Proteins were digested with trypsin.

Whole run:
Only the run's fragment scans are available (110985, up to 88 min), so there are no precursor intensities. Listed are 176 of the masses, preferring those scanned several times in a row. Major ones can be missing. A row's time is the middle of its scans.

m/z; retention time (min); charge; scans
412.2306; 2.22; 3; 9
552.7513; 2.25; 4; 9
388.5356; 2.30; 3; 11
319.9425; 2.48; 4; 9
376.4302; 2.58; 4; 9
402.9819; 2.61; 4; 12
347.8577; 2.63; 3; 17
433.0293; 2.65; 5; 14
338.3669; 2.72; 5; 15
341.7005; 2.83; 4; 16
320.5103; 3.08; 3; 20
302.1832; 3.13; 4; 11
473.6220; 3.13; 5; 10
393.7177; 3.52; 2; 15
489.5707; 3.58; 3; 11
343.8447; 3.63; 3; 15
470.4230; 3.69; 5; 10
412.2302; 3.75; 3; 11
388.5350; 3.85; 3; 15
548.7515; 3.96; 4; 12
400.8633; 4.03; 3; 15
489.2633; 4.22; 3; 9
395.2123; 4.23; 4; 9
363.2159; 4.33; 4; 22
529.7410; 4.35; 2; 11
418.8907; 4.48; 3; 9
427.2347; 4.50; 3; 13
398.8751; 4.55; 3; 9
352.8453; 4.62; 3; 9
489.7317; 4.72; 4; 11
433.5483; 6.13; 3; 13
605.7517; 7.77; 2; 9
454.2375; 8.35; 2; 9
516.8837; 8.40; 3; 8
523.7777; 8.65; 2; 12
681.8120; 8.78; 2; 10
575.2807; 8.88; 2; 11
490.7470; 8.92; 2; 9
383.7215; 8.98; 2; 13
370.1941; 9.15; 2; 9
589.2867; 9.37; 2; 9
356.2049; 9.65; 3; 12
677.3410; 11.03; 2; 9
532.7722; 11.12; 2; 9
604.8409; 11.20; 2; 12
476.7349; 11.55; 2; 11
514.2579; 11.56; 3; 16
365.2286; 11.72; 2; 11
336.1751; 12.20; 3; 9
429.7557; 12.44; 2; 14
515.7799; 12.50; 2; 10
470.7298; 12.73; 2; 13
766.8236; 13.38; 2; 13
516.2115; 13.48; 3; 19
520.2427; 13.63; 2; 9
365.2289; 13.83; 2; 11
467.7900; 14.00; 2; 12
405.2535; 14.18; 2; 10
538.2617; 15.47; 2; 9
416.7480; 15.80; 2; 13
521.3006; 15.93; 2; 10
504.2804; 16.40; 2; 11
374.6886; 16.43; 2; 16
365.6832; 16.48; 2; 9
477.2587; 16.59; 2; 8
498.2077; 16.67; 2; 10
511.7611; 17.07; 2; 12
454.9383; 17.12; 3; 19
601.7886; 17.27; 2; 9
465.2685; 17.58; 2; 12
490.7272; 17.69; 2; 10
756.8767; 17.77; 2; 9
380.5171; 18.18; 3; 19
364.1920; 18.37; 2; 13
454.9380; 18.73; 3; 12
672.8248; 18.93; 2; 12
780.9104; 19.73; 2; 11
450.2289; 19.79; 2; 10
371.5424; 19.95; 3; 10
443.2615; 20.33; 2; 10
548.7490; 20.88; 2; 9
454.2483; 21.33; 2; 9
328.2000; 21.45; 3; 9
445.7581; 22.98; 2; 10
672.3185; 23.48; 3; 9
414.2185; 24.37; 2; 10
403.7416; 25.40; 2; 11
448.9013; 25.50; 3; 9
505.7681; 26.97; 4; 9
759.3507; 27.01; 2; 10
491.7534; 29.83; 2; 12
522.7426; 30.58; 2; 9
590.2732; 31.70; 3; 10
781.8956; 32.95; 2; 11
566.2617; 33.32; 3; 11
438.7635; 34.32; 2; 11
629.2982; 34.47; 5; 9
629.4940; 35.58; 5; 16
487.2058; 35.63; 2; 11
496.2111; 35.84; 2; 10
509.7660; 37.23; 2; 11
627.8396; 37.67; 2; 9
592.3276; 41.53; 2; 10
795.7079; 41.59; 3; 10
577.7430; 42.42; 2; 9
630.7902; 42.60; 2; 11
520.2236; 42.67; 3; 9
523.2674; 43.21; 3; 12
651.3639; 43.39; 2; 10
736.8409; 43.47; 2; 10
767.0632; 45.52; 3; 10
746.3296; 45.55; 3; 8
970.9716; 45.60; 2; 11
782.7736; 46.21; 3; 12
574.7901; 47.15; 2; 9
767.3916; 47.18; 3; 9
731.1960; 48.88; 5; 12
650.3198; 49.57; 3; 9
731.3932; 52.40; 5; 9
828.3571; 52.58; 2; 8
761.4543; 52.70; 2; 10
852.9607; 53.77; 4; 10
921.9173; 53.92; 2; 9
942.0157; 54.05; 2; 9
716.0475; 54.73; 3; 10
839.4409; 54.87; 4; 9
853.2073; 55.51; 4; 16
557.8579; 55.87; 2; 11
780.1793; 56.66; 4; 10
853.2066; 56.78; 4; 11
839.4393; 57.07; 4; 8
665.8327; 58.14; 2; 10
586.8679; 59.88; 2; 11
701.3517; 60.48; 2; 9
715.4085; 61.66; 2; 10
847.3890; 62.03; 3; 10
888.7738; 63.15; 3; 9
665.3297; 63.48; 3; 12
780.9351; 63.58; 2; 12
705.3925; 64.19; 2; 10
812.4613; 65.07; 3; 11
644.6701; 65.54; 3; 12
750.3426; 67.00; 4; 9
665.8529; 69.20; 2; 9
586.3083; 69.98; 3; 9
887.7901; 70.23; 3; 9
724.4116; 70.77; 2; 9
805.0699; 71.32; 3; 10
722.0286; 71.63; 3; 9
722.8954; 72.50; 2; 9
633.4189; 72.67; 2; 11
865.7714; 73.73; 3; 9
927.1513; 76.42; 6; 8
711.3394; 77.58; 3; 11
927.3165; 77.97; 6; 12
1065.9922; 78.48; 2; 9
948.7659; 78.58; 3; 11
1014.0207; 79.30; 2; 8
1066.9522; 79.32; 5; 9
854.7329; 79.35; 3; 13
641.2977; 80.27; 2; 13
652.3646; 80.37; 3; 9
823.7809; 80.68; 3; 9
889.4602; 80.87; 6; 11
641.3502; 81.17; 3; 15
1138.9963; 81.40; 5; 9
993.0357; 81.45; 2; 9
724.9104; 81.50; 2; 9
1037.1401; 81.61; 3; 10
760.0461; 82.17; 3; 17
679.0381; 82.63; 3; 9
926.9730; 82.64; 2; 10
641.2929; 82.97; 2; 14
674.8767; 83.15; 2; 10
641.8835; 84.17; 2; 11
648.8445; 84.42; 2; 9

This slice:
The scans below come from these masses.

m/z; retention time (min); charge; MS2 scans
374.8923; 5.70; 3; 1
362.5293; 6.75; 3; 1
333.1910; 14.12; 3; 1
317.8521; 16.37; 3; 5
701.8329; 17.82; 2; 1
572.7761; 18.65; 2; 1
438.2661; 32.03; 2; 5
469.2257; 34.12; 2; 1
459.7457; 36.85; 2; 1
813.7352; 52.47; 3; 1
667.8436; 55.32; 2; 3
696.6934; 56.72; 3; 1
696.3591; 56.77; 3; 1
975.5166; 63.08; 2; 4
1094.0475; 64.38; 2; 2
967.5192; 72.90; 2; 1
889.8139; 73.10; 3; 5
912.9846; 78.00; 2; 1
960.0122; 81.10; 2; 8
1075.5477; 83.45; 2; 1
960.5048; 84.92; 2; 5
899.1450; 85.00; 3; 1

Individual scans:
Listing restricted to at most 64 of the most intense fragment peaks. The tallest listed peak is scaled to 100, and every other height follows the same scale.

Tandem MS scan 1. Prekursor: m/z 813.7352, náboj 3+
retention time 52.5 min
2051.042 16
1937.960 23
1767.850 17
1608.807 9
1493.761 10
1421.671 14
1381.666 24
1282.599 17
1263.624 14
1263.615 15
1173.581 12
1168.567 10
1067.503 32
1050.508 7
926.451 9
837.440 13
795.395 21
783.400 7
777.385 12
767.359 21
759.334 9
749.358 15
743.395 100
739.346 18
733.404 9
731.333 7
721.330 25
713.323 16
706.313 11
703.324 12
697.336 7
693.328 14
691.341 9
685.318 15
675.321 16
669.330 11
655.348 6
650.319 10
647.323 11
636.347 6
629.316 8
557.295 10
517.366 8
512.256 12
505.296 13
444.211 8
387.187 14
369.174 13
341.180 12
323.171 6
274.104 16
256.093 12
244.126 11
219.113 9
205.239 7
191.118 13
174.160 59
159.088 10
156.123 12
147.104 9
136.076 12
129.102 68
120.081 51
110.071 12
Hits:
* EGSILGLSDAIVNNQWAHQQEK via the M+2 peak 0.90
Labelled peaks:
2051.042 16 [y18]
1937.960 23 [y17]
1767.850 17 [y15]
1608.807 9 [none]
1493.761 10 [b15-H2O]
1421.671 14 [none]
1381.666 24 [y11]
1282.599 17 [y10]
1263.624 14 [none]
1263.615 15 [none]
1173.581 12 [none]
1168.567 10 [y9]
1067.503 32 [none]
1050.508 7 [none]
926.451 9 [y7]
837.440 13 [none]
795.395 21 [none]
783.400 7 [y13++]
777.385 12 [none]
767.359 21 [none]
759.334 9 [none]
749.358 15 [none]
743.395 100 [none]
739.346 18 [none]
733.404 9 [none]
731.333 7 [none]
721.330 25 [none]
713.323 16 [none]
706.313 11 [none]
703.324 12 [none]
697.336 7 [none]
693.328 14 [none]
691.341 9 [y11++]
685.318 15 [none]
675.321 16 [none]
669.330 11 [y5]
655.348 6 [none]
650.319 10 [none]
647.323 11 [none]
636.347 6 [none]
629.316 8 [none]
557.295 10 [b6]
517.366 8 [none]
512.256 12 [none]
505.296 13 [none]
444.211 8 [none]
387.187 14 [b4]
369.174 13 [b4-H2O]
341.180 12 [none]
323.171 6 [none]
274.104 16 [b3]
256.093 12 [b3-H2O]
244.126 11 [none]
219.113 9 [none]
205.239 7 [none]
191.118 13 [none]
174.160 59 [none]
159.088 10 [none]
156.123 12 [none]
147.104 9 [none]
136.076 12 [none]
129.102 68 [y1-H2O]
120.081 51 [none]
110.071 12 [imm H]

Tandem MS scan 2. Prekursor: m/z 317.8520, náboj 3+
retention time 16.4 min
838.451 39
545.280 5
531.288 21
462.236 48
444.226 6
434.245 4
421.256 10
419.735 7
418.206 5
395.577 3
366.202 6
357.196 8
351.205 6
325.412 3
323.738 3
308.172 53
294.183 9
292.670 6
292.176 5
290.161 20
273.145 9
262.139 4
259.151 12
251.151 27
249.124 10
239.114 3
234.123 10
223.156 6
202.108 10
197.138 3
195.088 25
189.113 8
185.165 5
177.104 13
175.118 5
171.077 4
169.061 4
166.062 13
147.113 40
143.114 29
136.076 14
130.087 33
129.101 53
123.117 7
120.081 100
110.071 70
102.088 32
Hits:
* LHGLPT[Dehydrated]GFK 0.90
Labelled peaks:
838.451 39 [y8]
545.280 5 [none]
531.288 21 [y5]
462.236 48 [none]
444.226 6 [none]
434.245 4 [y4]
421.256 10 [b4]
419.735 7 [y8++]
418.206 5 [none]
395.577 3 [none]
366.202 6 [none]
357.196 8 [none]
351.205 6 [y3]
325.412 3 [none]
323.738 3 [none]
308.172 53 [b3]
294.183 9 [y2]
292.670 6 [none]
292.176 5 [b6-H2O++]
290.161 20 [b3-H2O]
273.145 9 [none]
262.139 4 [none]
259.151 12 [none]
251.151 27 [b2]
249.124 10 [none]
239.114 3 [none]
234.123 10 [none]
223.156 6 [a2]
202.108 10 [none]
197.138 3 [none]
195.088 25 [int(HG)]
189.113 8 [none]
185.165 5 [none]
177.104 13 [none]
175.118 5 [none]
171.077 4 [none]
169.061 4 [none]
166.062 13 [none]
147.113 40 [y1]
143.114 29 [none]
136.076 14 [none]
130.087 33 [y1-NH3]
129.101 53 [y1-H2O]
123.117 7 [none]
120.081 100 [imm F]
110.071 70 [imm H]
102.088 32 [none]

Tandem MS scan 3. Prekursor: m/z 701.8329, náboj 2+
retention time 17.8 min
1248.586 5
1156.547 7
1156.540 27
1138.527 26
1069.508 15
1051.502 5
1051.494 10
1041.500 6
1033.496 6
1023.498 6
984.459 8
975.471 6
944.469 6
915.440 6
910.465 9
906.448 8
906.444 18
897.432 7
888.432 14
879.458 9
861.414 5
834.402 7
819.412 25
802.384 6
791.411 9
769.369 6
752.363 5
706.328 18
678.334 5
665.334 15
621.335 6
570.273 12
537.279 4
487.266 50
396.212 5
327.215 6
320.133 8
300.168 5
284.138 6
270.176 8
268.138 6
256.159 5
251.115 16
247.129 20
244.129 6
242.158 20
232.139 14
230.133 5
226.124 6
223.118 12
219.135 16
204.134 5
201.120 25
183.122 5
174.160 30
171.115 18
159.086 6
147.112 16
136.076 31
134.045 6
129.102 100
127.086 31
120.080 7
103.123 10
Hits:
* GPSQAQHISYSLD 0.99
Labelled peaks:
1248.586 5 [y11]
1156.547 7 [none]
1156.540 27 [b11]
1138.527 26 [b11-H2O]
1069.508 15 [b10]
1051.502 5 [none]
1051.494 10 [b10-H2O]
1041.500 6 [none]
1033.496 6 [y9]
1023.498 6 [none]
984.459 8 [none]
975.471 6 [none]
944.469 6 [none]
915.440 6 [none]
910.465 9 [none]
906.448 8 [none]
906.444 18 [b9]
897.432 7 [none]
888.432 14 [b9-H2O]
879.458 9 [none]
861.414 5 [none]
834.402 7 [y7]
819.412 25 [b8]
802.384 6 [b8-NH3]
791.411 9 [none]
769.369 6 [none]
752.363 5 [none]
706.328 18 [b7]
678.334 5 [a7]
665.334 15 [none]
621.335 6 [none]
570.273 12 [none]
537.279 4 [none]
487.266 50 [none]
396.212 5 [none]
327.215 6 [none]
320.133 8 [none]
300.168 5 [none]
284.138 6 [none]
270.176 8 [none]
268.138 6 [none]
256.159 5 [none]
251.115 16 [none]
247.129 20 [y2]
244.129 6 [none]
242.158 20 [none]
232.139 14 [none]
230.133 5 [none]
226.124 6 [none]
223.118 12 [none]
219.135 16 [none]
204.134 5 [none]
201.120 25 [none]
183.122 5 [none]
174.160 30 [none]
171.115 18 [none]
159.086 6 [none]
147.112 16 [none]
136.076 31 [imm Y]
134.045 6 [y1]
129.102 100 [none]
127.086 31 [a2]
120.080 7 [none]
103.123 10 [none]

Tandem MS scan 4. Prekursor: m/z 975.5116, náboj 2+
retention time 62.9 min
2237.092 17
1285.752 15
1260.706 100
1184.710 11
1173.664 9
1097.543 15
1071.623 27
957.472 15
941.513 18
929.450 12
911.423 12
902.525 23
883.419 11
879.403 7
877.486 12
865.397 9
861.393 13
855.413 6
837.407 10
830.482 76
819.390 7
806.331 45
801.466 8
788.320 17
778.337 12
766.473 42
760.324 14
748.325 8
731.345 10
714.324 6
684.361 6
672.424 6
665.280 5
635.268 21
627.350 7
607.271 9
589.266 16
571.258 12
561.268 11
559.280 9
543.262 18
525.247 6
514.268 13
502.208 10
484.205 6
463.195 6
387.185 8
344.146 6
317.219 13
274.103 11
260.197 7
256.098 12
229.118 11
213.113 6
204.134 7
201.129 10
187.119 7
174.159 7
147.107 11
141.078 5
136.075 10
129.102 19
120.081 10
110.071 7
Hits:
* GTDLDYTILQPGM[Oxidation]LVLGK 0.98
Labelled peaks:
2237.092 17 [none]
1285.752 15 [y12]
1260.706 100 [none]
1184.710 11 [y11]
1173.664 9 [none]
1097.543 15 [none]
1071.623 27 [y10]
957.472 15 [none]
941.513 18 [y9-NH3]
929.450 12 [none]
911.423 12 [none]
902.525 23 [none]
883.419 11 [none]
879.403 7 [b8]
877.486 12 [none]
865.397 9 [none]
861.393 13 [b8-H2O]
855.413 6 [none]
837.407 10 [none]
830.482 76 [y8]
819.390 7 [none]
806.331 45 [none]
801.466 8 [none]
788.320 17 [none]
778.337 12 [none]
766.473 42 [none]
760.324 14 [none]
748.325 8 [b7-H2O]
731.345 10 [none]
714.324 6 [none]
684.361 6 [none]
672.424 6 [none]
665.280 5 [b6]
635.268 21 [none]
627.350 7 [int(PGM[Oxidation]LVL)]
607.271 9 [none]
589.266 16 [none]
571.258 12 [none]
561.268 11 [none]
559.280 9 [none]
543.262 18 [none]
525.247 6 [none]
514.268 13 [int(PGM[Oxidation]LV)]
502.208 10 [b5]
484.205 6 [b5-H2O]
463.195 6 [none]
387.185 8 [b4]
344.146 6 [int(DLD)]
317.219 13 [y3]
274.103 11 [b3]
260.197 7 [none]
256.098 12 [none]
229.118 11 [none]
213.113 6 [none]
204.134 7 [y2]
201.129 10 [none]
187.119 7 [none]
174.159 7 [none]
147.107 11 [none]
141.078 5 [none]
136.075 10 [imm Y]
129.102 19 [y1-H2O]
120.081 10 [none]
110.071 7 [none]

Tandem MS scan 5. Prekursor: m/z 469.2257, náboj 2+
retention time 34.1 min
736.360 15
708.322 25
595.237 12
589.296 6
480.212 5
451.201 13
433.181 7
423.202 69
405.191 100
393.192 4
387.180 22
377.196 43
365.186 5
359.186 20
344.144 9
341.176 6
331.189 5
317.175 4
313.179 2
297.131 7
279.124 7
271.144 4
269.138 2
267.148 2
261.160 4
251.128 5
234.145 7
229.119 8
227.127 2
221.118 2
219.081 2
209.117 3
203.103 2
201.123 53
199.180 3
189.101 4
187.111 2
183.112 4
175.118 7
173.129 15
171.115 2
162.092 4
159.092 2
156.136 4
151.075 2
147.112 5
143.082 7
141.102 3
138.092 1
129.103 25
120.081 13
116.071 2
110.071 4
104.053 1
Hits:
* DLLDDMSK via the M+1 peak 0.90
Labelled peaks:
736.360 15 [none]
708.322 25 [y6]
595.237 12 [y5]
589.296 6 [none]
480.212 5 [y4]
451.201 13 [none]
433.181 7 [none]
423.202 69 [none]
405.191 100 [none]
393.192 4 [none]
387.180 22 [none]
377.196 43 [none]
365.186 5 [y3]
359.186 20 [none]
344.144 9 [int(LDD)]
341.176 6 [none]
331.189 5 [none]
317.175 4 [none]
313.179 2 [none]
297.131 7 [none]
279.124 7 [none]
271.144 4 [none]
269.138 2 [none]
267.148 2 [none]
261.160 4 [none]
251.128 5 [none]
234.145 7 [y2]
229.119 8 [b2]
227.127 2 [none]
221.118 2 [none]
219.081 2 [none]
209.117 3 [none]
203.103 2 [none]
201.123 53 [a2]
199.180 3 [none]
189.101 4 [none]
187.111 2 [none]
183.112 4 [none]
175.118 7 [none]
173.129 15 [none]
171.115 2 [none]
162.092 4 [none]
159.092 2 [none]
156.136 4 [none]
151.075 2 [none]
147.112 5 [y1]
143.082 7 [none]
141.102 3 [none]
138.092 1 [none]
129.103 25 [y1-H2O]
120.081 13 [none]
116.071 2 [none]
110.071 4 [none]
104.053 1 [imm M]

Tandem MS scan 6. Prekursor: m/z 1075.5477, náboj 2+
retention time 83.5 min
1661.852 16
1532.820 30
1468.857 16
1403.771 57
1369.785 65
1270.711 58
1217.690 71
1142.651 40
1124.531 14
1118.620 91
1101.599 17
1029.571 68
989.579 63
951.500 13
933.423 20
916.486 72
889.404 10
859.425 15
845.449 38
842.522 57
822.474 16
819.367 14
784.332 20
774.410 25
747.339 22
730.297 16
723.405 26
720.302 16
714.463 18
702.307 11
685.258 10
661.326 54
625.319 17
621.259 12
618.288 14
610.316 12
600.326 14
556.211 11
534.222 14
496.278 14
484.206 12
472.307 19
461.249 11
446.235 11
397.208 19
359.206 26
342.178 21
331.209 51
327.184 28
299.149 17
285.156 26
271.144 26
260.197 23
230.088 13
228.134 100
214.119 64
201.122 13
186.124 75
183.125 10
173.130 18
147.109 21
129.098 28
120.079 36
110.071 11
Hits:
* NVAGFEEWVEFGANQLVIK 0.99
Labelled peaks:
1661.852 16 [y14]
1532.820 30 [y13]
1468.857 16 [none]
1403.771 57 [y12]
1369.785 65 [none]
1270.711 58 [none]
1217.690 71 [y11]
1142.651 40 [none]
1124.531 14 [none]
1118.620 91 [y10]
1101.599 17 [y10-NH3]
1029.571 68 [none]
989.579 63 [y9]
951.500 13 [none]
933.423 20 [none]
916.486 72 [none]
889.404 10 [none]
859.425 15 [none]
845.449 38 [none]
842.522 57 [none]
822.474 16 [none]
819.367 14 [none]
784.332 20 [none]
774.410 25 [none]
747.339 22 [b7]
730.297 16 [b7-NH3]
723.405 26 [none]
720.302 16 [none]
714.463 18 [none]
702.307 11 [none]
685.258 10 [none]
661.326 54 [none]
625.319 17 [none]
621.259 12 [none]
618.288 14 [b6]
610.316 12 [none]
600.326 14 [none]
556.211 11 [none]
534.222 14 [none]
496.278 14 [none]
484.206 12 [none]
472.307 19 [none]
461.249 11 [none]
446.235 11 [none]
397.208 19 [none]
359.206 26 [none]
342.178 21 [b4]
331.209 51 [none]
327.184 28 [none]
299.149 17 [none]
285.156 26 [b3]
271.144 26 [none]
260.197 23 [y2]
230.088 13 [none]
228.134 100 [int(VAG)]
214.119 64 [b2]
201.122 13 [none]
186.124 75 [a2]
183.125 10 [none]
173.130 18 [none]
147.109 21 [none]
129.098 28 [none]
120.079 36 [imm F]
110.071 11 [none]

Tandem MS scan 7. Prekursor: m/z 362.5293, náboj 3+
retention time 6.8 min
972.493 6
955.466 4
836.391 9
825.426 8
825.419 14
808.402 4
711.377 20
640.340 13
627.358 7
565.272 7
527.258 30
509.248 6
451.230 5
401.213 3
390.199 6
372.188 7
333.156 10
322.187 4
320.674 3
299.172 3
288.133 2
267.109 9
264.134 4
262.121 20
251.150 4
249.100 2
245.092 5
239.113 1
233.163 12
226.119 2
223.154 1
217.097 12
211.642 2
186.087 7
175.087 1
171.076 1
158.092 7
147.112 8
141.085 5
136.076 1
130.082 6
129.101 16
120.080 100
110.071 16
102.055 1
Hits:
* IFNAIHENK 0.99
Labelled peaks:
972.493 6 [y8]
955.466 4 [y8-NH3]
836.391 9 [none]
825.426 8 [b7]
825.419 14 [y7]
808.402 4 [b7-NH3]
711.377 20 [y6]
640.340 13 [y5]
627.358 7 [none]
565.272 7 [none]
527.258 30 [y4]
509.248 6 [y4-H2O]
451.230 5 [int(AIHE)]
401.213 3 [none]
390.199 6 [y3]
372.188 7 [y3-H2O]
333.156 10 [int(FNA)]
322.187 4 [int(AIH)]
320.674 3 [y5++]
299.172 3 [int(NAI)]
288.133 2 [none]
267.109 9 [int(HE)]
264.134 4 [y4++]
262.121 20 [none]
251.150 4 [int(IH)]
249.100 2 [int(HE-H2O)]
245.092 5 [none]
239.113 1 [int(HE-CO)]
233.163 12 [a2]
226.119 2 [none]
223.154 1 [int(IH-CO)]
217.097 12 [none]
211.642 2 [none]
186.087 7 [int(NA)]
175.087 1 [none]
171.076 1 [none]
158.092 7 [int(NA-CO)]
147.112 8 [y1]
141.085 5 [none]
136.076 1 [none]
130.082 6 [none]
129.101 16 [y1-H2O]
120.080 100 [imm F]
110.071 16 [imm H]
102.055 1 [imm E]

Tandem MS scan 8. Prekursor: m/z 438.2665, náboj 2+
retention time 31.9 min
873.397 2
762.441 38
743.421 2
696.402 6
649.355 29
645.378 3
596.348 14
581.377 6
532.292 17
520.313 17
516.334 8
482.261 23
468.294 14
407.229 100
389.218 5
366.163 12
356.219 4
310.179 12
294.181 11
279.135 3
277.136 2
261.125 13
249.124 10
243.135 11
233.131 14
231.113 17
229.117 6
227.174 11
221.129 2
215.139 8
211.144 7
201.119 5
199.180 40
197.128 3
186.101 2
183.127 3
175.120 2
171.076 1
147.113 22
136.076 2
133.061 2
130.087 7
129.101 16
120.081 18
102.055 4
Hits:
* ILEIPYK 0.99
Labelled peaks:
873.397 2 [none]
762.441 38 [y6]
743.421 2 [none]
696.402 6 [none]
649.355 29 [y5]
645.378 3 [none]
596.348 14 [none]
581.377 6 [none]
532.292 17 [none]
520.313 17 [y4]
516.334 8 [none]
482.261 23 [none]
468.294 14 [none]
407.229 100 [y3]
389.218 5 [y3-H2O]
366.163 12 [none]
356.219 4 [b3]
310.179 12 [y2]
294.181 11 [none]
279.135 3 [none]
277.136 2 [none]
261.125 13 [int(PY)]
249.124 10 [none]
243.135 11 [int(LE)]
233.131 14 [int(PY-CO)]
231.113 17 [none]
229.117 6 [none]
227.174 11 [b2]
221.129 2 [none]
215.139 8 [int(LE-CO)]
211.144 7 [int(IP)]
201.119 5 [none]
199.180 40 [a2]
197.128 3 [none]
186.101 2 [none]
183.127 3 [none]
175.120 2 [none]
171.076 1 [none]
147.113 22 [y1]
136.076 2 [imm Y]
133.061 2 [none]
130.087 7 [y1-NH3]
129.101 16 [y1-H2O]
120.081 18 [none]
102.055 4 [imm E]

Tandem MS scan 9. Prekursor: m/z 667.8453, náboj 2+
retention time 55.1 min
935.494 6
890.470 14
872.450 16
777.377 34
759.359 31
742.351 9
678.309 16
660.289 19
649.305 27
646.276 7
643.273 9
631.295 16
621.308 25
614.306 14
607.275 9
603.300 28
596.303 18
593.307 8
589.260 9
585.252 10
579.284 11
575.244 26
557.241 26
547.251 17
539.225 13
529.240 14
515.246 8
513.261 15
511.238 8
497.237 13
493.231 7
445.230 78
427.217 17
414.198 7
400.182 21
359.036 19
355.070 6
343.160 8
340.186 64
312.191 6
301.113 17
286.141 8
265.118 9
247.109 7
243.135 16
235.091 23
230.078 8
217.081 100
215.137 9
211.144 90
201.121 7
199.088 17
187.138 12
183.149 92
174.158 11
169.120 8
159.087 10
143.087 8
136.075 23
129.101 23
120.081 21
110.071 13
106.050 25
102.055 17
Hits:
* YTLNDAVIPIES 0.99
Labelled peaks:
935.494 6 [none]
890.470 14 [b8]
872.450 16 [b8-H2O]
777.377 34 [b7]
759.359 31 [b7-H2O]
742.351 9 [none]
678.309 16 [b6]
660.289 19 [none]
649.305 27 [none]
646.276 7 [none]
643.273 9 [none]
631.295 16 [none]
621.308 25 [none]
614.306 14 [none]
607.275 9 [b5]
603.300 28 [none]
596.303 18 [none]
593.307 8 [none]
589.260 9 [b5-H2O]
585.252 10 [none]
579.284 11 [none]
575.244 26 [none]
557.241 26 [none]
547.251 17 [none]
539.225 13 [none]
529.240 14 [none]
515.246 8 [none]
513.261 15 [none]
511.238 8 [none]
497.237 13 [none]
493.231 7 [none]
445.230 78 [y4]
427.217 17 [y4-H2O]
414.198 7 [int(LNDA)]
400.182 21 [int(NDAV)]
359.036 19 [none]
355.070 6 [none]
343.160 8 [int(LND)]
340.186 64 [int(PIE)]
312.191 6 [none]
301.113 17 [int(NDA)]
286.141 8 [int(DAV)]
265.118 9 [b2]
247.109 7 [b2-H2O]
243.135 16 [none]
235.091 23 [y2]
230.078 8 [none]
217.081 100 [y2-H2O]
215.137 9 [none]
211.144 90 [none]
201.121 7 [none]
199.088 17 [none]
187.138 12 [none]
183.149 92 [none]
174.158 11 [none]
169.120 8 [none]
159.087 10 [none]
143.087 8 [none]
136.075 23 [imm Y]
129.101 23 [none]
120.081 21 [none]
110.071 13 [none]
106.050 25 [y1]
102.055 17 [imm E]

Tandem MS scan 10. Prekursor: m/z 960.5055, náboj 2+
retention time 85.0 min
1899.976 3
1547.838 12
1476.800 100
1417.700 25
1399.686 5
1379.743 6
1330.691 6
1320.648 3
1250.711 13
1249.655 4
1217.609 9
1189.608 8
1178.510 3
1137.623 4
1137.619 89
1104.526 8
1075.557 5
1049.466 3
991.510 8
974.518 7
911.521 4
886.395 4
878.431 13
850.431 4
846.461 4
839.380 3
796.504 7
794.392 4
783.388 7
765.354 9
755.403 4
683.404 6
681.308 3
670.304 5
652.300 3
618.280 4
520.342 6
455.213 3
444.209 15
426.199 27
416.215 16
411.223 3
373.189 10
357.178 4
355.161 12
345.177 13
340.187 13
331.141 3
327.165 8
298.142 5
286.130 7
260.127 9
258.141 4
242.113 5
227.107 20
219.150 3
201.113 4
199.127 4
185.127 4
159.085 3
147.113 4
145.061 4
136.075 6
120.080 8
Hits:
* SN[Deamidated]GLAPEIPEDLYFLIK 0.95
Labelled peaks:
1899.976 3 [none]
1547.838 12 [y13]
1476.800 100 [y12]
1417.700 25 [none]
1399.686 5 [none]
1379.743 6 [y11]
1330.691 6 [none]
1320.648 3 [none]
1250.711 13 [y10]
1249.655 4 [none]
1217.609 9 [none]
1189.608 8 [none]
1178.510 3 [none]
1137.623 4 [none]
1137.619 89 [y9]
1104.526 8 [none]
1075.557 5 [none]
1049.466 3 [none]
991.510 8 [none]
974.518 7 [none]
911.521 4 [y7]
886.395 4 [none]
878.431 13 [none]
850.431 4 [none]
846.461 4 [none]
839.380 3 [none]
796.504 7 [y6]
794.392 4 [none]
783.388 7 [b8]
765.354 9 [none]
755.403 4 [none]
683.404 6 [none]
681.308 3 [int(PEIPED)]
670.304 5 [b7]
652.300 3 [b7-H2O]
618.280 4 [int(PEDLY)]
520.342 6 [none]
455.213 3 [int(IPED)]
444.209 15 [b5]
426.199 27 [b5-H2O]
416.215 16 [a5]
411.223 3 [int(LAPE)]
373.189 10 [none]
357.178 4 [int(N[Deamidated]GLA)]
355.161 12 [b4-H2O]
345.177 13 [none]
340.187 13 [int(PEI)]
331.141 3 [none]
327.165 8 [none]
298.142 5 [none]
286.130 7 [none]
260.127 9 [none]
258.141 4 [none]
242.113 5 [none]
227.107 20 [none]
219.150 3 [none]
201.113 4 [none]
199.127 4 [none]
185.127 4 [int(LA)]
159.085 3 [none]
147.113 4 [y1]
145.061 4 [none]
136.075 6 [imm Y]
120.080 8 [imm F]

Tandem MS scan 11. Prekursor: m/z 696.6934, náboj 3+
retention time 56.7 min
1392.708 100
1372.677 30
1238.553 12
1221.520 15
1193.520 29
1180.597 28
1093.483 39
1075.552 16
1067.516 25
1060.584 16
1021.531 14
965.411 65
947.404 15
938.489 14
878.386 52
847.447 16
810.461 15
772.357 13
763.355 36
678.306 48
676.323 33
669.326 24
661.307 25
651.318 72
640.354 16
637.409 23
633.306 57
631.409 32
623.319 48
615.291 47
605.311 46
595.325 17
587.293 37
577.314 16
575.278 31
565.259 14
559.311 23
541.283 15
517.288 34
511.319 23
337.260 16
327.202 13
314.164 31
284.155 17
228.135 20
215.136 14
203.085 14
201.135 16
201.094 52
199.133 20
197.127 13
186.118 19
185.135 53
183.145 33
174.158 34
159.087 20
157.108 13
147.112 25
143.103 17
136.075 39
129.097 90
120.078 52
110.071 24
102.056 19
Hits:
* AELVNLIGLAGASN[Deamidated]STGDQQK via the M+1 peak 0.90
Labelled peaks:
1392.708 100 [none]
1372.677 30 [none]
1238.553 12 [none]
1221.520 15 [none]
1193.520 29 [none]
1180.597 28 [none]
1093.483 39 [y11]
1075.552 16 [none]
1067.516 25 [none]
1060.584 16 [none]
1021.531 14 [none]
965.411 65 [y9]
947.404 15 [y9-H2O]
938.489 14 [none]
878.386 52 [y8]
847.447 16 [none]
810.461 15 [b8]
772.357 13 [none]
763.355 36 [y7]
678.306 48 [none]
676.323 33 [y6]
669.326 24 [none]
661.307 25 [none]
651.318 72 [none]
640.354 16 [b6]
637.409 23 [none]
633.306 57 [none]
631.409 32 [none]
623.319 48 [none]
615.291 47 [none]
605.311 46 [none]
595.325 17 [none]
587.293 37 [none]
577.314 16 [none]
575.278 31 [y5]
565.259 14 [none]
559.311 23 [none]
541.283 15 [none]
517.288 34 [none]
511.319 23 [none]
337.260 16 [none]
327.202 13 [none]
314.164 31 [none]
284.155 17 [none]
228.135 20 [none]
215.136 14 [none]
203.085 14 [none]
201.135 16 [none]
201.094 52 [none]
199.133 20 [none]
197.127 13 [none]
186.118 19 [none]
185.135 53 [none]
183.145 33 [none]
174.158 34 [none]
159.087 20 [none]
157.108 13 [none]
147.112 25 [y1]
143.103 17 [none]
136.075 39 [none]
129.097 90 [none]
120.078 52 [none]
110.071 24 [none]
102.056 19 [imm E]

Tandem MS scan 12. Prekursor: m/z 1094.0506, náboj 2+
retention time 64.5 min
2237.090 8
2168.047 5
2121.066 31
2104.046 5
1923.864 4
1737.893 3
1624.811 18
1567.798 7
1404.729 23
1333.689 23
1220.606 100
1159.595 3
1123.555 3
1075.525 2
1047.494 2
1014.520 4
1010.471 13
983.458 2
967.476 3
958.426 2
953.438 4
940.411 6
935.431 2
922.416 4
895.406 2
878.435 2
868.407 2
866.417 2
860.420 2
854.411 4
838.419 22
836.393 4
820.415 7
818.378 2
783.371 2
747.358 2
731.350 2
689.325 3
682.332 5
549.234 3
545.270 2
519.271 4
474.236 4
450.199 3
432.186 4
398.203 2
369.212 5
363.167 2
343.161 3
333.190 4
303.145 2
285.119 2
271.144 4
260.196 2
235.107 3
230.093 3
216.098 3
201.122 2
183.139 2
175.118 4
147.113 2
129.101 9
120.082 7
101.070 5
Hits:
* FSQSLGYALPIGDGVYWASR 0.99
Labelled peaks:
2237.090 8 [none]
2168.047 5 [none]
2121.066 31 [none]
2104.046 5 [none]
1923.864 4 [none]
1737.893 3 [y16]
1624.811 18 [y15]
1567.798 7 [y14]
1404.729 23 [y13]
1333.689 23 [y12]
1220.606 100 [y11]
1159.595 3 [b11-H2O]
1123.555 3 [y10]
1075.525 2 [none]
1047.494 2 [none]
1014.520 4 [none]
1010.471 13 [y9]
983.458 2 [none]
967.476 3 [b9]
958.426 2 [none]
953.438 4 [y8]
940.411 6 [none]
935.431 2 [y8-H2O]
922.416 4 [none]
895.406 2 [none]
878.435 2 [none]
868.407 2 [none]
866.417 2 [none]
860.420 2 [none]
854.411 4 [b8]
838.419 22 [y7]
836.393 4 [b8-H2O]
820.415 7 [y7-H2O]
818.378 2 [none]
783.371 2 [b7]
747.358 2 [none]
731.350 2 [none]
689.325 3 [none]
682.332 5 [y5]
549.234 3 [none]
545.270 2 [b5-H2O]
519.271 4 [y4]
474.236 4 [none]
450.199 3 [b4]
432.186 4 [b4-H2O]
398.203 2 [none]
369.212 5 [none]
363.167 2 [b3]
343.161 3 [int(IGDG)]
333.190 4 [y3]
303.145 2 [none]
285.119 2 [none]
271.144 4 [none]
260.196 2 [none]
235.107 3 [b2]
230.093 3 [none]
216.098 3 [int(SQ)]
201.122 2 [int(SL)]
183.139 2 [none]
175.118 4 [y1]
147.113 2 [none]
129.101 9 [none]
120.082 7 [imm F]
101.070 5 [imm Q]

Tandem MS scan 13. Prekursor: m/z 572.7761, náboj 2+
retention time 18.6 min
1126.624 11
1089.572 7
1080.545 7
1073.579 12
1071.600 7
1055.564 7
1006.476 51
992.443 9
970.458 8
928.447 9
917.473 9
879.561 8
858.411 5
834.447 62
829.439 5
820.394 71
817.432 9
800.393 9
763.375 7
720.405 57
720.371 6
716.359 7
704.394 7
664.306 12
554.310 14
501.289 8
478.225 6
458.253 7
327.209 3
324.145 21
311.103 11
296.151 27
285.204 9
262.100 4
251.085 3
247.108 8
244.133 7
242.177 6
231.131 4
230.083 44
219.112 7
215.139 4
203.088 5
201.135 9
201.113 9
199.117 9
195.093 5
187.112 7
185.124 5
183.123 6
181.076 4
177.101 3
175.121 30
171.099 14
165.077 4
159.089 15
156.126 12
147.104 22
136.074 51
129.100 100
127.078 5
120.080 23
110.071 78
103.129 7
Hits:
* YM[Oxidation]NPSFITR 0.90
Labelled peaks:
1126.624 11 [none]
1089.572 7 [none]
1080.545 7 [none]
1073.579 12 [none]
1071.600 7 [none]
1055.564 7 [none]
1006.476 51 [none]
992.443 9 [none]
970.458 8 [none]
928.447 9 [none]
917.473 9 [none]
879.561 8 [none]
858.411 5 [none]
834.447 62 [y7]
829.439 5 [none]
820.394 71 [none]
817.432 9 [y7-NH3]
800.393 9 [none]
763.375 7 [none]
720.405 57 [y6]
720.371 6 [none]
716.359 7 [none]
704.394 7 [none]
664.306 12 [none]
554.310 14 [none]
501.289 8 [none]
478.225 6 [none]
458.253 7 [none]
327.209 3 [none]
324.145 21 [none]
311.103 11 [b2]
296.151 27 [none]
285.204 9 [none]
262.100 4 [none]
251.085 3 [none]
247.108 8 [b2-CH4SO]
244.133 7 [none]
242.177 6 [none]
231.131 4 [none]
230.083 44 [none]
219.112 7 [none]
215.139 4 [none]
203.088 5 [none]
201.135 9 [none]
201.113 9 [none]
199.117 9 [none]
195.093 5 [none]
187.112 7 [none]
185.124 5 [none]
183.123 6 [none]
181.076 4 [none]
177.101 3 [none]
175.121 30 [y1]
171.099 14 [none]
165.077 4 [none]
159.089 15 [none]
156.126 12 [none]
147.104 22 [none]
136.074 51 [imm Y]
129.100 100 [none]
127.078 5 [none]
120.080 23 [imm F]
110.071 78 [none]
103.129 7 [none]

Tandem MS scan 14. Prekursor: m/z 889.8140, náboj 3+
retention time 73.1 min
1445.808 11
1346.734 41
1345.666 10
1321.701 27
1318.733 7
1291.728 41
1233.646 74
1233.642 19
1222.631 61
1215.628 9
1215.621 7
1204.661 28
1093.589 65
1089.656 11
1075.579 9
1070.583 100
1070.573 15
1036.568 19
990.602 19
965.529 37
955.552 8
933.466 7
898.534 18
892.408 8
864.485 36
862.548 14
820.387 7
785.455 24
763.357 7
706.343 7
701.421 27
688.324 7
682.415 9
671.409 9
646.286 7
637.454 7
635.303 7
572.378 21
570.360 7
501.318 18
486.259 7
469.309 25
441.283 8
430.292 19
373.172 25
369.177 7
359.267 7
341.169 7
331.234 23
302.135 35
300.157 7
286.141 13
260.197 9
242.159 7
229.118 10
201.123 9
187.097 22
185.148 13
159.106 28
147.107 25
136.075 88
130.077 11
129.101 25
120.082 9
Hits:
* KVAGITTNIGDYLVEGATYEAAVALK 0.99
Labelled peaks:
1445.808 11 [b14]
1346.734 41 [b13]
1345.666 10 [none]
1321.701 27 [y13]
1318.733 7 [a13]
1291.728 41 [none]
1233.646 74 [b12]
1233.642 19 [none]
1222.631 61 [y12]
1215.628 9 [b12-H2O]
1215.621 7 [none]
1204.661 28 [none]
1093.589 65 [y11]
1089.656 11 [none]
1075.579 9 [y11-H2O]
1070.583 100 [b11]
1070.573 15 [none]
1036.568 19 [y10]
990.602 19 [none]
965.529 37 [y9]
955.552 8 [b10]
933.466 7 [none]
898.534 18 [b9]
892.408 8 [none]
864.485 36 [y8]
862.548 14 [none]
820.387 7 [none]
785.455 24 [b8]
763.357 7 [none]
706.343 7 [none]
701.421 27 [y7]
688.324 7 [none]
682.415 9 [none]
671.409 9 [b7]
646.286 7 [none]
637.454 7 [none]
635.303 7 [none]
572.378 21 [y6]
570.360 7 [b6]
501.318 18 [none]
486.259 7 [none]
469.309 25 [b5]
441.283 8 [none]
430.292 19 [none]
373.172 25 [none]
369.177 7 [none]
359.267 7 [none]
341.169 7 [none]
331.234 23 [y3]
302.135 35 [none]
300.157 7 [none]
286.141 13 [int(IGD)]
260.197 9 [y2]
242.159 7 [none]
229.118 10 [int(VE)]
201.123 9 [int(VE-CO)]
187.097 22 [none]
185.148 13 [none]
159.106 28 [none]
147.107 25 [none]
136.075 88 [imm Y]
130.077 11 [none]
129.101 25 [y1-H2O]
120.082 9 [none]

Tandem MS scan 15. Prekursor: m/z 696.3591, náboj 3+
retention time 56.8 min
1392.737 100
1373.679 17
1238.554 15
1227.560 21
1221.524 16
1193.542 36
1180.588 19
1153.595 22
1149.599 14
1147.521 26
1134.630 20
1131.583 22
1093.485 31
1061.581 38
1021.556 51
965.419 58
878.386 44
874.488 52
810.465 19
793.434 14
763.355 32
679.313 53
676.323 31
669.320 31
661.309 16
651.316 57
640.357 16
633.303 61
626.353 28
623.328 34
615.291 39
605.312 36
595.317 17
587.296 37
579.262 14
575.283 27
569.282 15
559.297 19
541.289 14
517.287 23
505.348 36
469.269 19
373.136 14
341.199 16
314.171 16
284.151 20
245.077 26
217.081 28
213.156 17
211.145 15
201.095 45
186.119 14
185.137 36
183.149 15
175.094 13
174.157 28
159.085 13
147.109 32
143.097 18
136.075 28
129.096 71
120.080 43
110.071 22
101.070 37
Hits:
* AELVNLIGLAGASN[Deamidated]STGDQQK 0.90
Labelled peaks:
1392.737 100 [none]
1373.679 17 [none]
1238.554 15 [none]
1227.560 21 [none]
1221.524 16 [none]
1193.542 36 [none]
1180.588 19 [none]
1153.595 22 [none]
1149.599 14 [none]
1147.521 26 [none]
1134.630 20 [none]
1131.583 22 [none]
1093.485 31 [y11]
1061.581 38 [none]
1021.556 51 [none]
965.419 58 [y9]
878.386 44 [y8]
874.488 52 [none]
810.465 19 [b8]
793.434 14 [b8-NH3]
763.355 32 [y7]
679.313 53 [none]
676.323 31 [y6]
669.320 31 [none]
661.309 16 [none]
651.316 57 [none]
640.357 16 [b6]
633.303 61 [none]
626.353 28 [none]
623.328 34 [b6-NH3]
615.291 39 [none]
605.312 36 [none]
595.317 17 [none]
587.296 37 [none]
579.262 14 [none]
575.283 27 [y5]
569.282 15 [none]
559.297 19 [none]
541.289 14 [none]
517.287 23 [none]
505.348 36 [none]
469.269 19 [none]
373.136 14 [none]
341.199 16 [none]
314.171 16 [b3]
284.151 20 [none]
245.077 26 [none]
217.081 28 [none]
213.156 17 [none]
211.145 15 [none]
201.095 45 [none]
186.119 14 [none]
185.137 36 [none]
183.149 15 [none]
175.094 13 [none]
174.157 28 [none]
159.085 13 [none]
147.109 32 [none]
143.097 18 [none]
136.075 28 [none]
129.096 71 [none]
120.080 43 [none]
110.071 22 [none]
101.070 37 [imm Q]

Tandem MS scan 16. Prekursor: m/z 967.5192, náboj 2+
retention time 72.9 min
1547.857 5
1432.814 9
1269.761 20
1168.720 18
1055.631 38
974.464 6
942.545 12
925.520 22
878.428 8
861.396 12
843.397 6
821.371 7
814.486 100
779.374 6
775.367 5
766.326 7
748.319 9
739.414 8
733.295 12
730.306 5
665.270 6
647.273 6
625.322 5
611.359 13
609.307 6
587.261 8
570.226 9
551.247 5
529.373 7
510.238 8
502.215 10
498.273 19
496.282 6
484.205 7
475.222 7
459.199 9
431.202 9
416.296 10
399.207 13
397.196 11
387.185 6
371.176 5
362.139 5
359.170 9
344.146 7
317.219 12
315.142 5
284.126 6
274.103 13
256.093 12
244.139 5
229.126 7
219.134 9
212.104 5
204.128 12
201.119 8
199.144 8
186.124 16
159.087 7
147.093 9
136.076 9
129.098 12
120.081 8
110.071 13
Relative to scan 4, this peptide measures about 15.98 Da lighter. Shared peaks include scan 4's b3, b4, b5, b6 and y3. Shifted by that mass: that scan's y8 to 814.486, y10 to 1055.631, y11 to 1168.720, y12 to 1269.761.
Hits:
* GTDLDYTILQPGMLVLGK 0.99
Labelled peaks:
1547.857 5 [y14]
1432.814 9 [y13]
1269.761 20 [y12]
1168.720 18 [y11]
1055.631 38 [y10]
974.464 6 [none]
942.545 12 [y9]
925.520 22 [y9-NH3]
878.428 8 [none]
861.396 12 [b8-H2O]
843.397 6 [none]
821.371 7 [none]
814.486 100 [y8]
779.374 6 [none]
775.367 5 [none]
766.326 7 [b7]
748.319 9 [b7-H2O]
739.414 8 [none]
733.295 12 [none]
730.306 5 [none]
665.270 6 [b6]
647.273 6 [b6-H2O]
625.322 5 [none]
611.359 13 [int(PGMLVL)]
609.307 6 [none]
587.261 8 [none]
570.226 9 [none]
551.247 5 [none]
529.373 7 [y5]
510.238 8 [none]
502.215 10 [b5]
498.273 19 [int(PGMLV)]
496.282 6 [none]
484.205 7 [b5-H2O]
475.222 7 [none]
459.199 9 [none]
431.202 9 [none]
416.296 10 [none]
399.207 13 [int(PGML)]
397.196 11 [none]
387.185 6 [b4]
371.176 5 [none]
362.139 5 [none]
359.170 9 [none]
344.146 7 [int(DLD)]
317.219 12 [y3]
315.142 5 [none]
284.126 6 [none]
274.103 13 [b3]
256.093 12 [b3-H2O]
244.139 5 [none]
229.126 7 [none]
219.134 9 [none]
212.104 5 [none]
204.128 12 [none]
201.119 8 [none]
199.144 8 [none]
186.124 16 [y2-H2O]
159.087 7 [none]
147.093 9 [none]
136.076 9 [imm Y]
129.098 12 [none]
120.081 8 [none]
110.071 13 [none]

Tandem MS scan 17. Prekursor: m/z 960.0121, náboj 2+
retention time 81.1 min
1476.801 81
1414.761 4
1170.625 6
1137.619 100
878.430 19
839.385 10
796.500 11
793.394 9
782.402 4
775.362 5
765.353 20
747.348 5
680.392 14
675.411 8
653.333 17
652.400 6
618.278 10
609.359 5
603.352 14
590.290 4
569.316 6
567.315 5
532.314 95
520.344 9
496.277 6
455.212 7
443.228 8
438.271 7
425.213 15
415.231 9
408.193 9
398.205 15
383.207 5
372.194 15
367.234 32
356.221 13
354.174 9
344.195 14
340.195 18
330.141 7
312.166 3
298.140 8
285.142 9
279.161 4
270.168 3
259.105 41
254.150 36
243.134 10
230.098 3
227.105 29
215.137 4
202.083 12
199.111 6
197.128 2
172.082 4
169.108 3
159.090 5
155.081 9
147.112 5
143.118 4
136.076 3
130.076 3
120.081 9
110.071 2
Relative to scan 10, the neutral mass is about 0.99 Da lighter. The peaks in common include that scan's y1, y6, y9 and y12. Moved by the same mass: that scan's b5 to 443.228, b8 to 782.402.
Hits:
* SNGLAPEIPEDLYFLIK 0.99
Labelled peaks:
1476.801 81 [y12]
1414.761 4 [none]
1170.625 6 [none]
1137.619 100 [y9]
878.430 19 [none]
839.385 10 [none]
796.500 11 [y6]
793.394 9 [none]
782.402 4 [b8]
775.362 5 [none]
765.353 20 [int(PEDLYF)]
747.348 5 [none]
680.392 14 [none]
675.411 8 [none]
653.333 17 [none]
652.400 6 [none]
618.278 10 [int(PEDLY)]
609.359 5 [none]
603.352 14 [none]
590.290 4 [none]
569.316 6 [y9++]
567.315 5 [none]
532.314 95 [none]
520.344 9 [y4]
496.277 6 [none]
455.212 7 [int(IPED)]
443.228 8 [b5]
438.271 7 [none]
425.213 15 [b5-H2O]
415.231 9 [a5]
408.193 9 [none]
398.205 15 [none]
383.207 5 [none]
372.194 15 [b4]
367.234 32 [none]
356.221 13 [none]
354.174 9 [b4-H2O]
344.195 14 [a4]
340.195 18 [none]
330.141 7 [none]
312.166 3 [none]
298.140 8 [int(APE)]
285.142 9 [none]
279.161 4 [none]
270.168 3 [none]
259.105 41 [b3]
254.150 36 [none]
243.134 10 [none]
230.098 3 [none]
227.105 29 [none]
215.137 4 [none]
202.083 12 [b2]
199.111 6 [none]
197.128 2 [none]
172.082 4 [none]
169.108 3 [none]
159.090 5 [none]
155.081 9 [none]
147.112 5 [y1]
143.118 4 [none]
136.076 3 [imm Y]
130.076 3 [none]
120.081 9 [imm F]
110.071 2 [none]

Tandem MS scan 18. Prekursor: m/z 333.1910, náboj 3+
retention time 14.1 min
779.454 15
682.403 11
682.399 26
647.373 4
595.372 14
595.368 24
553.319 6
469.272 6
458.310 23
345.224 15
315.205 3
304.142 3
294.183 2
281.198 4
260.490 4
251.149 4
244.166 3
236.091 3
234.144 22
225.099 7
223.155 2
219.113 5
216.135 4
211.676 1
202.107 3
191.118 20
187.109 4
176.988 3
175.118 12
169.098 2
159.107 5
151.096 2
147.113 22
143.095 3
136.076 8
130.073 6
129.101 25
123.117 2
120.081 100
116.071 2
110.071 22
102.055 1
Hits:
* FAPSHLGLR 0.99
Labelled peaks:
779.454 15 [y7]
682.403 11 [none]
682.399 26 [y6]
647.373 4 [none]
595.372 14 [none]
595.368 24 [y5]
553.319 6 [none]
469.272 6 [none]
458.310 23 [y4]
345.224 15 [y3]
315.205 3 [none]
304.142 3 [none]
294.183 2 [none]
281.198 4 [none]
260.490 4 [y7+++]
251.149 4 [int(HL)]
244.166 3 [none]
236.091 3 [none]
234.144 22 [none]
225.099 7 [int(SH)]
223.155 2 [int(HL-CO)]
219.113 5 [b2]
216.135 4 [none]
211.676 1 [none]
202.107 3 [none]
191.118 20 [a2]
187.109 4 [none]
176.988 3 [none]
175.118 12 [y1]
169.098 2 [int(AP)]
159.107 5 [none]
151.096 2 [none]
147.113 22 [none]
143.095 3 [none]
136.076 8 [none]
130.073 6 [none]
129.101 25 [none]
123.117 2 [none]
120.081 100 [imm F]
116.071 2 [none]
110.071 22 [imm H]
102.055 1 [none]

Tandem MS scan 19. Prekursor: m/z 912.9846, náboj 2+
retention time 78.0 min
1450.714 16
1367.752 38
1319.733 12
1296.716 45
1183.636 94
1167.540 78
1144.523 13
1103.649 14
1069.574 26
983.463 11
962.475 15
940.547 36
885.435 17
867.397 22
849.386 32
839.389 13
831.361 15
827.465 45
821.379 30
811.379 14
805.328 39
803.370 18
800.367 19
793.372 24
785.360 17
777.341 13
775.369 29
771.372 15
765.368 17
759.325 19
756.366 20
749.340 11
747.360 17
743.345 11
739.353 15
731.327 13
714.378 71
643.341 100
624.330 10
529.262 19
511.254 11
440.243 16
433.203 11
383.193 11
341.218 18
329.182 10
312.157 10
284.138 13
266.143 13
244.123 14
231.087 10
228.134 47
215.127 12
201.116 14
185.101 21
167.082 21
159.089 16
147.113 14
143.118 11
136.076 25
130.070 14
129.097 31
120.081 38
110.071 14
Hits:
* AGVTEAINELLAPIREE 0.99
Labelled peaks:
1450.714 16 [none]
1367.752 38 [y12]
1319.733 12 [none]
1296.716 45 [y11]
1183.636 94 [y10]
1167.540 78 [none]
1144.523 13 [none]
1103.649 14 [none]
1069.574 26 [none]
983.463 11 [none]
962.475 15 [none]
940.547 36 [y8]
885.435 17 [b9]
867.397 22 [none]
849.386 32 [none]
839.389 13 [none]
831.361 15 [none]
827.465 45 [y7]
821.379 30 [none]
811.379 14 [none]
805.328 39 [none]
803.370 18 [none]
800.367 19 [none]
793.372 24 [none]
785.360 17 [none]
777.341 13 [none]
775.369 29 [none]
771.372 15 [none]
765.368 17 [none]
759.325 19 [none]
756.366 20 [none]
749.340 11 [none]
747.360 17 [none]
743.345 11 [none]
739.353 15 [none]
731.327 13 [none]
714.378 71 [y6]
643.341 100 [y5]
624.330 10 [b7-H2O]
529.262 19 [b6]
511.254 11 [b6-H2O]
440.243 16 [none]
433.203 11 [y3]
383.193 11 [none]
341.218 18 [none]
329.182 10 [b4]
312.157 10 [none]
284.138 13 [none]
266.143 13 [none]
244.123 14 [none]
231.087 10 [none]
228.134 47 [b3]
215.127 12 [none]
201.116 14 [none]
185.101 21 [none]
167.082 21 [none]
159.089 16 [none]
147.113 14 [none]
143.118 11 [none]
136.076 25 [none]
130.070 14 [none]
129.097 31 [none]
120.081 38 [none]
110.071 14 [none]

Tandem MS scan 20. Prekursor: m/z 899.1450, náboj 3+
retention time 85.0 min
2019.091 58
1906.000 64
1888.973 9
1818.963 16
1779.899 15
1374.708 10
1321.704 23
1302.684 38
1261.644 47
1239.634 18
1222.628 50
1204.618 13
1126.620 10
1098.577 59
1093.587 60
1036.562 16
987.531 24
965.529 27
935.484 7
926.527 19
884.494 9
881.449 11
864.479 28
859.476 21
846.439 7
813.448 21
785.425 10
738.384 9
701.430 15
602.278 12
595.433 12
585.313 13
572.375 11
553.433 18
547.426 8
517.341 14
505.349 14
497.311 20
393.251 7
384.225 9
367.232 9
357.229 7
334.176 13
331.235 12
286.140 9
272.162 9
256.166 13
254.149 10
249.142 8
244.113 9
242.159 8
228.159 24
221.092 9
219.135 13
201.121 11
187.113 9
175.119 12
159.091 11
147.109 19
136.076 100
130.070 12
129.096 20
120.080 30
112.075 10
Relative to scan 14, the neutral mass is about 27.99 Da heavier. Recurring here: scan 14's y6, y7, y8, y9, y10, y11, y12 and y13. Shifted by that mass: scan 14's b5 to 497.311, b8 to 813.448, b9 to 926.527, b11 to 1098.577, b12 to 1261.644.
Hits:
* K[Formyl]VAGITTNIGDYLVEGATYEAAVALK 0.80
* [Formyl]-KVAGITTNIGDYLVEGATYEAAVALK 0.10
The fragments leave the site open.
Labelled peaks, assuming the first:
2019.091 58 [none]
1906.000 64 [none]
1888.973 9 [none]
1818.963 16 [none]
1779.899 15 [none]
1374.708 10 [b13]
1321.704 23 [y13]
1302.684 38 [none]
1261.644 47 [b12]
1239.634 18 [none]
1222.628 50 [y12]
1204.618 13 [y12-H2O]
1126.620 10 [none]
1098.577 59 [b11]
1093.587 60 [y11]
1036.562 16 [y10]
987.531 24 [none]
965.529 27 [y9]
935.484 7 [none]
926.527 19 [b9]
884.494 9 [none]
881.449 11 [none]
864.479 28 [y8]
859.476 21 [none]
846.439 7 [none]
813.448 21 [b8]
785.425 10 [none]
738.384 9 [none]
701.430 15 [y7]
602.278 12 [none]
595.433 12 [none]
585.313 13 [none]
572.375 11 [y6]
553.433 18 [none]
547.426 8 [none]
517.341 14 [none]
505.349 14 [none]
497.311 20 [b5]
393.251 7 [none]
384.225 9 [b4]
367.232 9 [none]
357.229 7 [none]
334.176 13 [none]
331.235 12 [y3]
286.140 9 [int(IGD)]
272.162 9 [int(GIT)]
256.166 13 [b2]
254.149 10 [int(GIT-H2O)]
249.142 8 [none]
244.113 9 [none]
242.159 8 [none]
228.159 24 [none]
221.092 9 [none]
219.135 13 [none]
201.121 11 [none]
187.113 9 [none]
175.119 12 [none]
159.091 11 [none]
147.109 19 [none]
136.076 100 [imm Y]
130.070 12 [none]
129.096 20 [none]
120.080 30 [none]
112.075 10 [none]

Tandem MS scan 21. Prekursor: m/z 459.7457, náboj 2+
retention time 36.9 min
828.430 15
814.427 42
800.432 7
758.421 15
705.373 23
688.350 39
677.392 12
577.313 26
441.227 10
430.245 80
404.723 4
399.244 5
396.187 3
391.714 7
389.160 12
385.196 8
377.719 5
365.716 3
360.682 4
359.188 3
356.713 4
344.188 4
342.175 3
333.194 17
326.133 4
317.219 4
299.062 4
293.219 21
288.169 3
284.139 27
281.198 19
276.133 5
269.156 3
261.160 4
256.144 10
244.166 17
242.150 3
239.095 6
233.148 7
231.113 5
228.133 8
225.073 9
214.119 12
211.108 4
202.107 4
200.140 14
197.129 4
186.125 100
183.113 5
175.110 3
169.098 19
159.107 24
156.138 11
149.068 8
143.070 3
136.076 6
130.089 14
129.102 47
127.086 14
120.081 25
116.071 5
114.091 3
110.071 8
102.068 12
Hits:
* NVQFPWK 0.95
Labelled peaks:
828.430 15 [none]
814.427 42 [none]
800.432 7 [none]
758.421 15 [none]
705.373 23 [y5]
688.350 39 [y5-NH3]
677.392 12 [none]
577.313 26 [y4]
441.227 10 [none]
430.245 80 [y3]
404.723 4 [none]
399.244 5 [none]
396.187 3 [none]
391.714 7 [none]
389.160 12 [none]
385.196 8 [none]
377.719 5 [none]
365.716 3 [none]
360.682 4 [none]
359.188 3 [none]
356.713 4 [none]
344.188 4 [none]
342.175 3 [b3]
333.194 17 [y2]
326.133 4 [none]
317.219 4 [none]
299.062 4 [none]
293.219 21 [none]
288.169 3 [none]
284.139 27 [none]
281.198 19 [none]
276.133 5 [none]
269.156 3 [none]
261.160 4 [none]
256.144 10 [none]
244.166 17 [none]
242.150 3 [none]
239.095 6 [none]
233.148 7 [none]
231.113 5 [none]
228.133 8 [none]
225.073 9 [none]
214.119 12 [b2]
211.108 4 [none]
202.107 4 [none]
200.140 14 [none]
197.129 4 [none]
186.125 100 [a2]
183.113 5 [none]
175.110 3 [none]
169.098 19 [none]
159.107 24 [none]
156.138 11 [none]
149.068 8 [none]
143.070 3 [none]
136.076 6 [none]
130.089 14 [none]
129.102 47 [y1-H2O]
127.086 14 [none]
120.081 25 [imm F]
116.071 5 [none]
114.091 3 [none]
110.071 8 [none]
102.068 12 [none]

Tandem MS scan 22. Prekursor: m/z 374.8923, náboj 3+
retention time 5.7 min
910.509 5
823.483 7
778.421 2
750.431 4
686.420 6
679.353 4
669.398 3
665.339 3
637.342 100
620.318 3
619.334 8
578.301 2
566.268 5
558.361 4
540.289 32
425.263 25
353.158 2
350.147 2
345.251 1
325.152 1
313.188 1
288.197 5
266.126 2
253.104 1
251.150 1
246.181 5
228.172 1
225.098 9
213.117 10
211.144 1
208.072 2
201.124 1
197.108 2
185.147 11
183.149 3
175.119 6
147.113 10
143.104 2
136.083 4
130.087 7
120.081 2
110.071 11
Hits:
* VLSHQAAAVVK 0.99
Labelled peaks:
910.509 5 [y9]
823.483 7 [y8]
778.421 2 [b8]
750.431 4 [a8]
686.420 6 [y7]
679.353 4 [none]
669.398 3 [y7-NH3]
665.339 3 [none]
637.342 100 [none]
620.318 3 [none]
619.334 8 [none]
578.301 2 [none]
566.268 5 [none]
558.361 4 [y6]
540.289 32 [none]
425.263 25 [none]
353.158 2 [none]
350.147 2 [none]
345.251 1 [y3]
325.152 1 [none]
313.188 1 [none]
288.197 5 [none]
266.126 2 [none]
253.104 1 [none]
251.150 1 [none]
246.181 5 [y2]
228.172 1 [y2-H2O]
225.098 9 [none]
213.117 10 [none]
211.144 1 [none]
208.072 2 [none]
201.124 1 [none]
197.108 2 [none]
185.147 11 [none]
183.149 3 [none]
175.119 6 [none]
147.113 10 [y1]
143.104 2 [none]
136.083 4 [none]
130.087 7 [y1-NH3]
120.081 2 [none]
110.071 11 [imm H]

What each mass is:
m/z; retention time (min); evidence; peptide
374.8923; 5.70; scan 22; VLSHQAAAVVK
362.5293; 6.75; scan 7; IFNAIHENK
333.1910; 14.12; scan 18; FAPSHLGLR
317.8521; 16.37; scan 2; LHGLPT[Dehydrated]GFK
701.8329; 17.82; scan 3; GPSQAQHISYSLD
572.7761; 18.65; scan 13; YM[Oxidation]NPSFITR
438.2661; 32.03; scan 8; ILEIPYK
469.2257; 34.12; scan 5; DLLDDMSK via the M+1 peak
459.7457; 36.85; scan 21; NVQFPWK
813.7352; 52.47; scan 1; EGSILGLSDAIVNNQWAHQQEK via the M+2 peak
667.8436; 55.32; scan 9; YTLNDAVIPIES
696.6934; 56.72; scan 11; AELVNLIGLAGASN[Deamidated]STGDQQK via the M+1 peak
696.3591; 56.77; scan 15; AELVNLIGLAGASN[Deamidated]STGDQQK
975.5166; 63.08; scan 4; GTDLDYTILQPGM[Oxidation]LVLGK
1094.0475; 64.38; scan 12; FSQSLGYALPIGDGVYWASR
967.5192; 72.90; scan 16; GTDLDYTILQPGMLVLGK
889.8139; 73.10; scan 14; KVAGITTNIGDYLVEGATYEAAVALK
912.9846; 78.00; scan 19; AGVTEAINELLAPIREE
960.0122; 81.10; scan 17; SNGLAPEIPEDLYFLIK
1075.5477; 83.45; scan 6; NVAGFEEWVEFGANQLVIK
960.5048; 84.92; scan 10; SN[Deamidated]GLAPEIPEDLYFLIK
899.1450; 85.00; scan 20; K[Formyl]VAGITTNIGDYLVEGATYEAAVALK (site uncertain)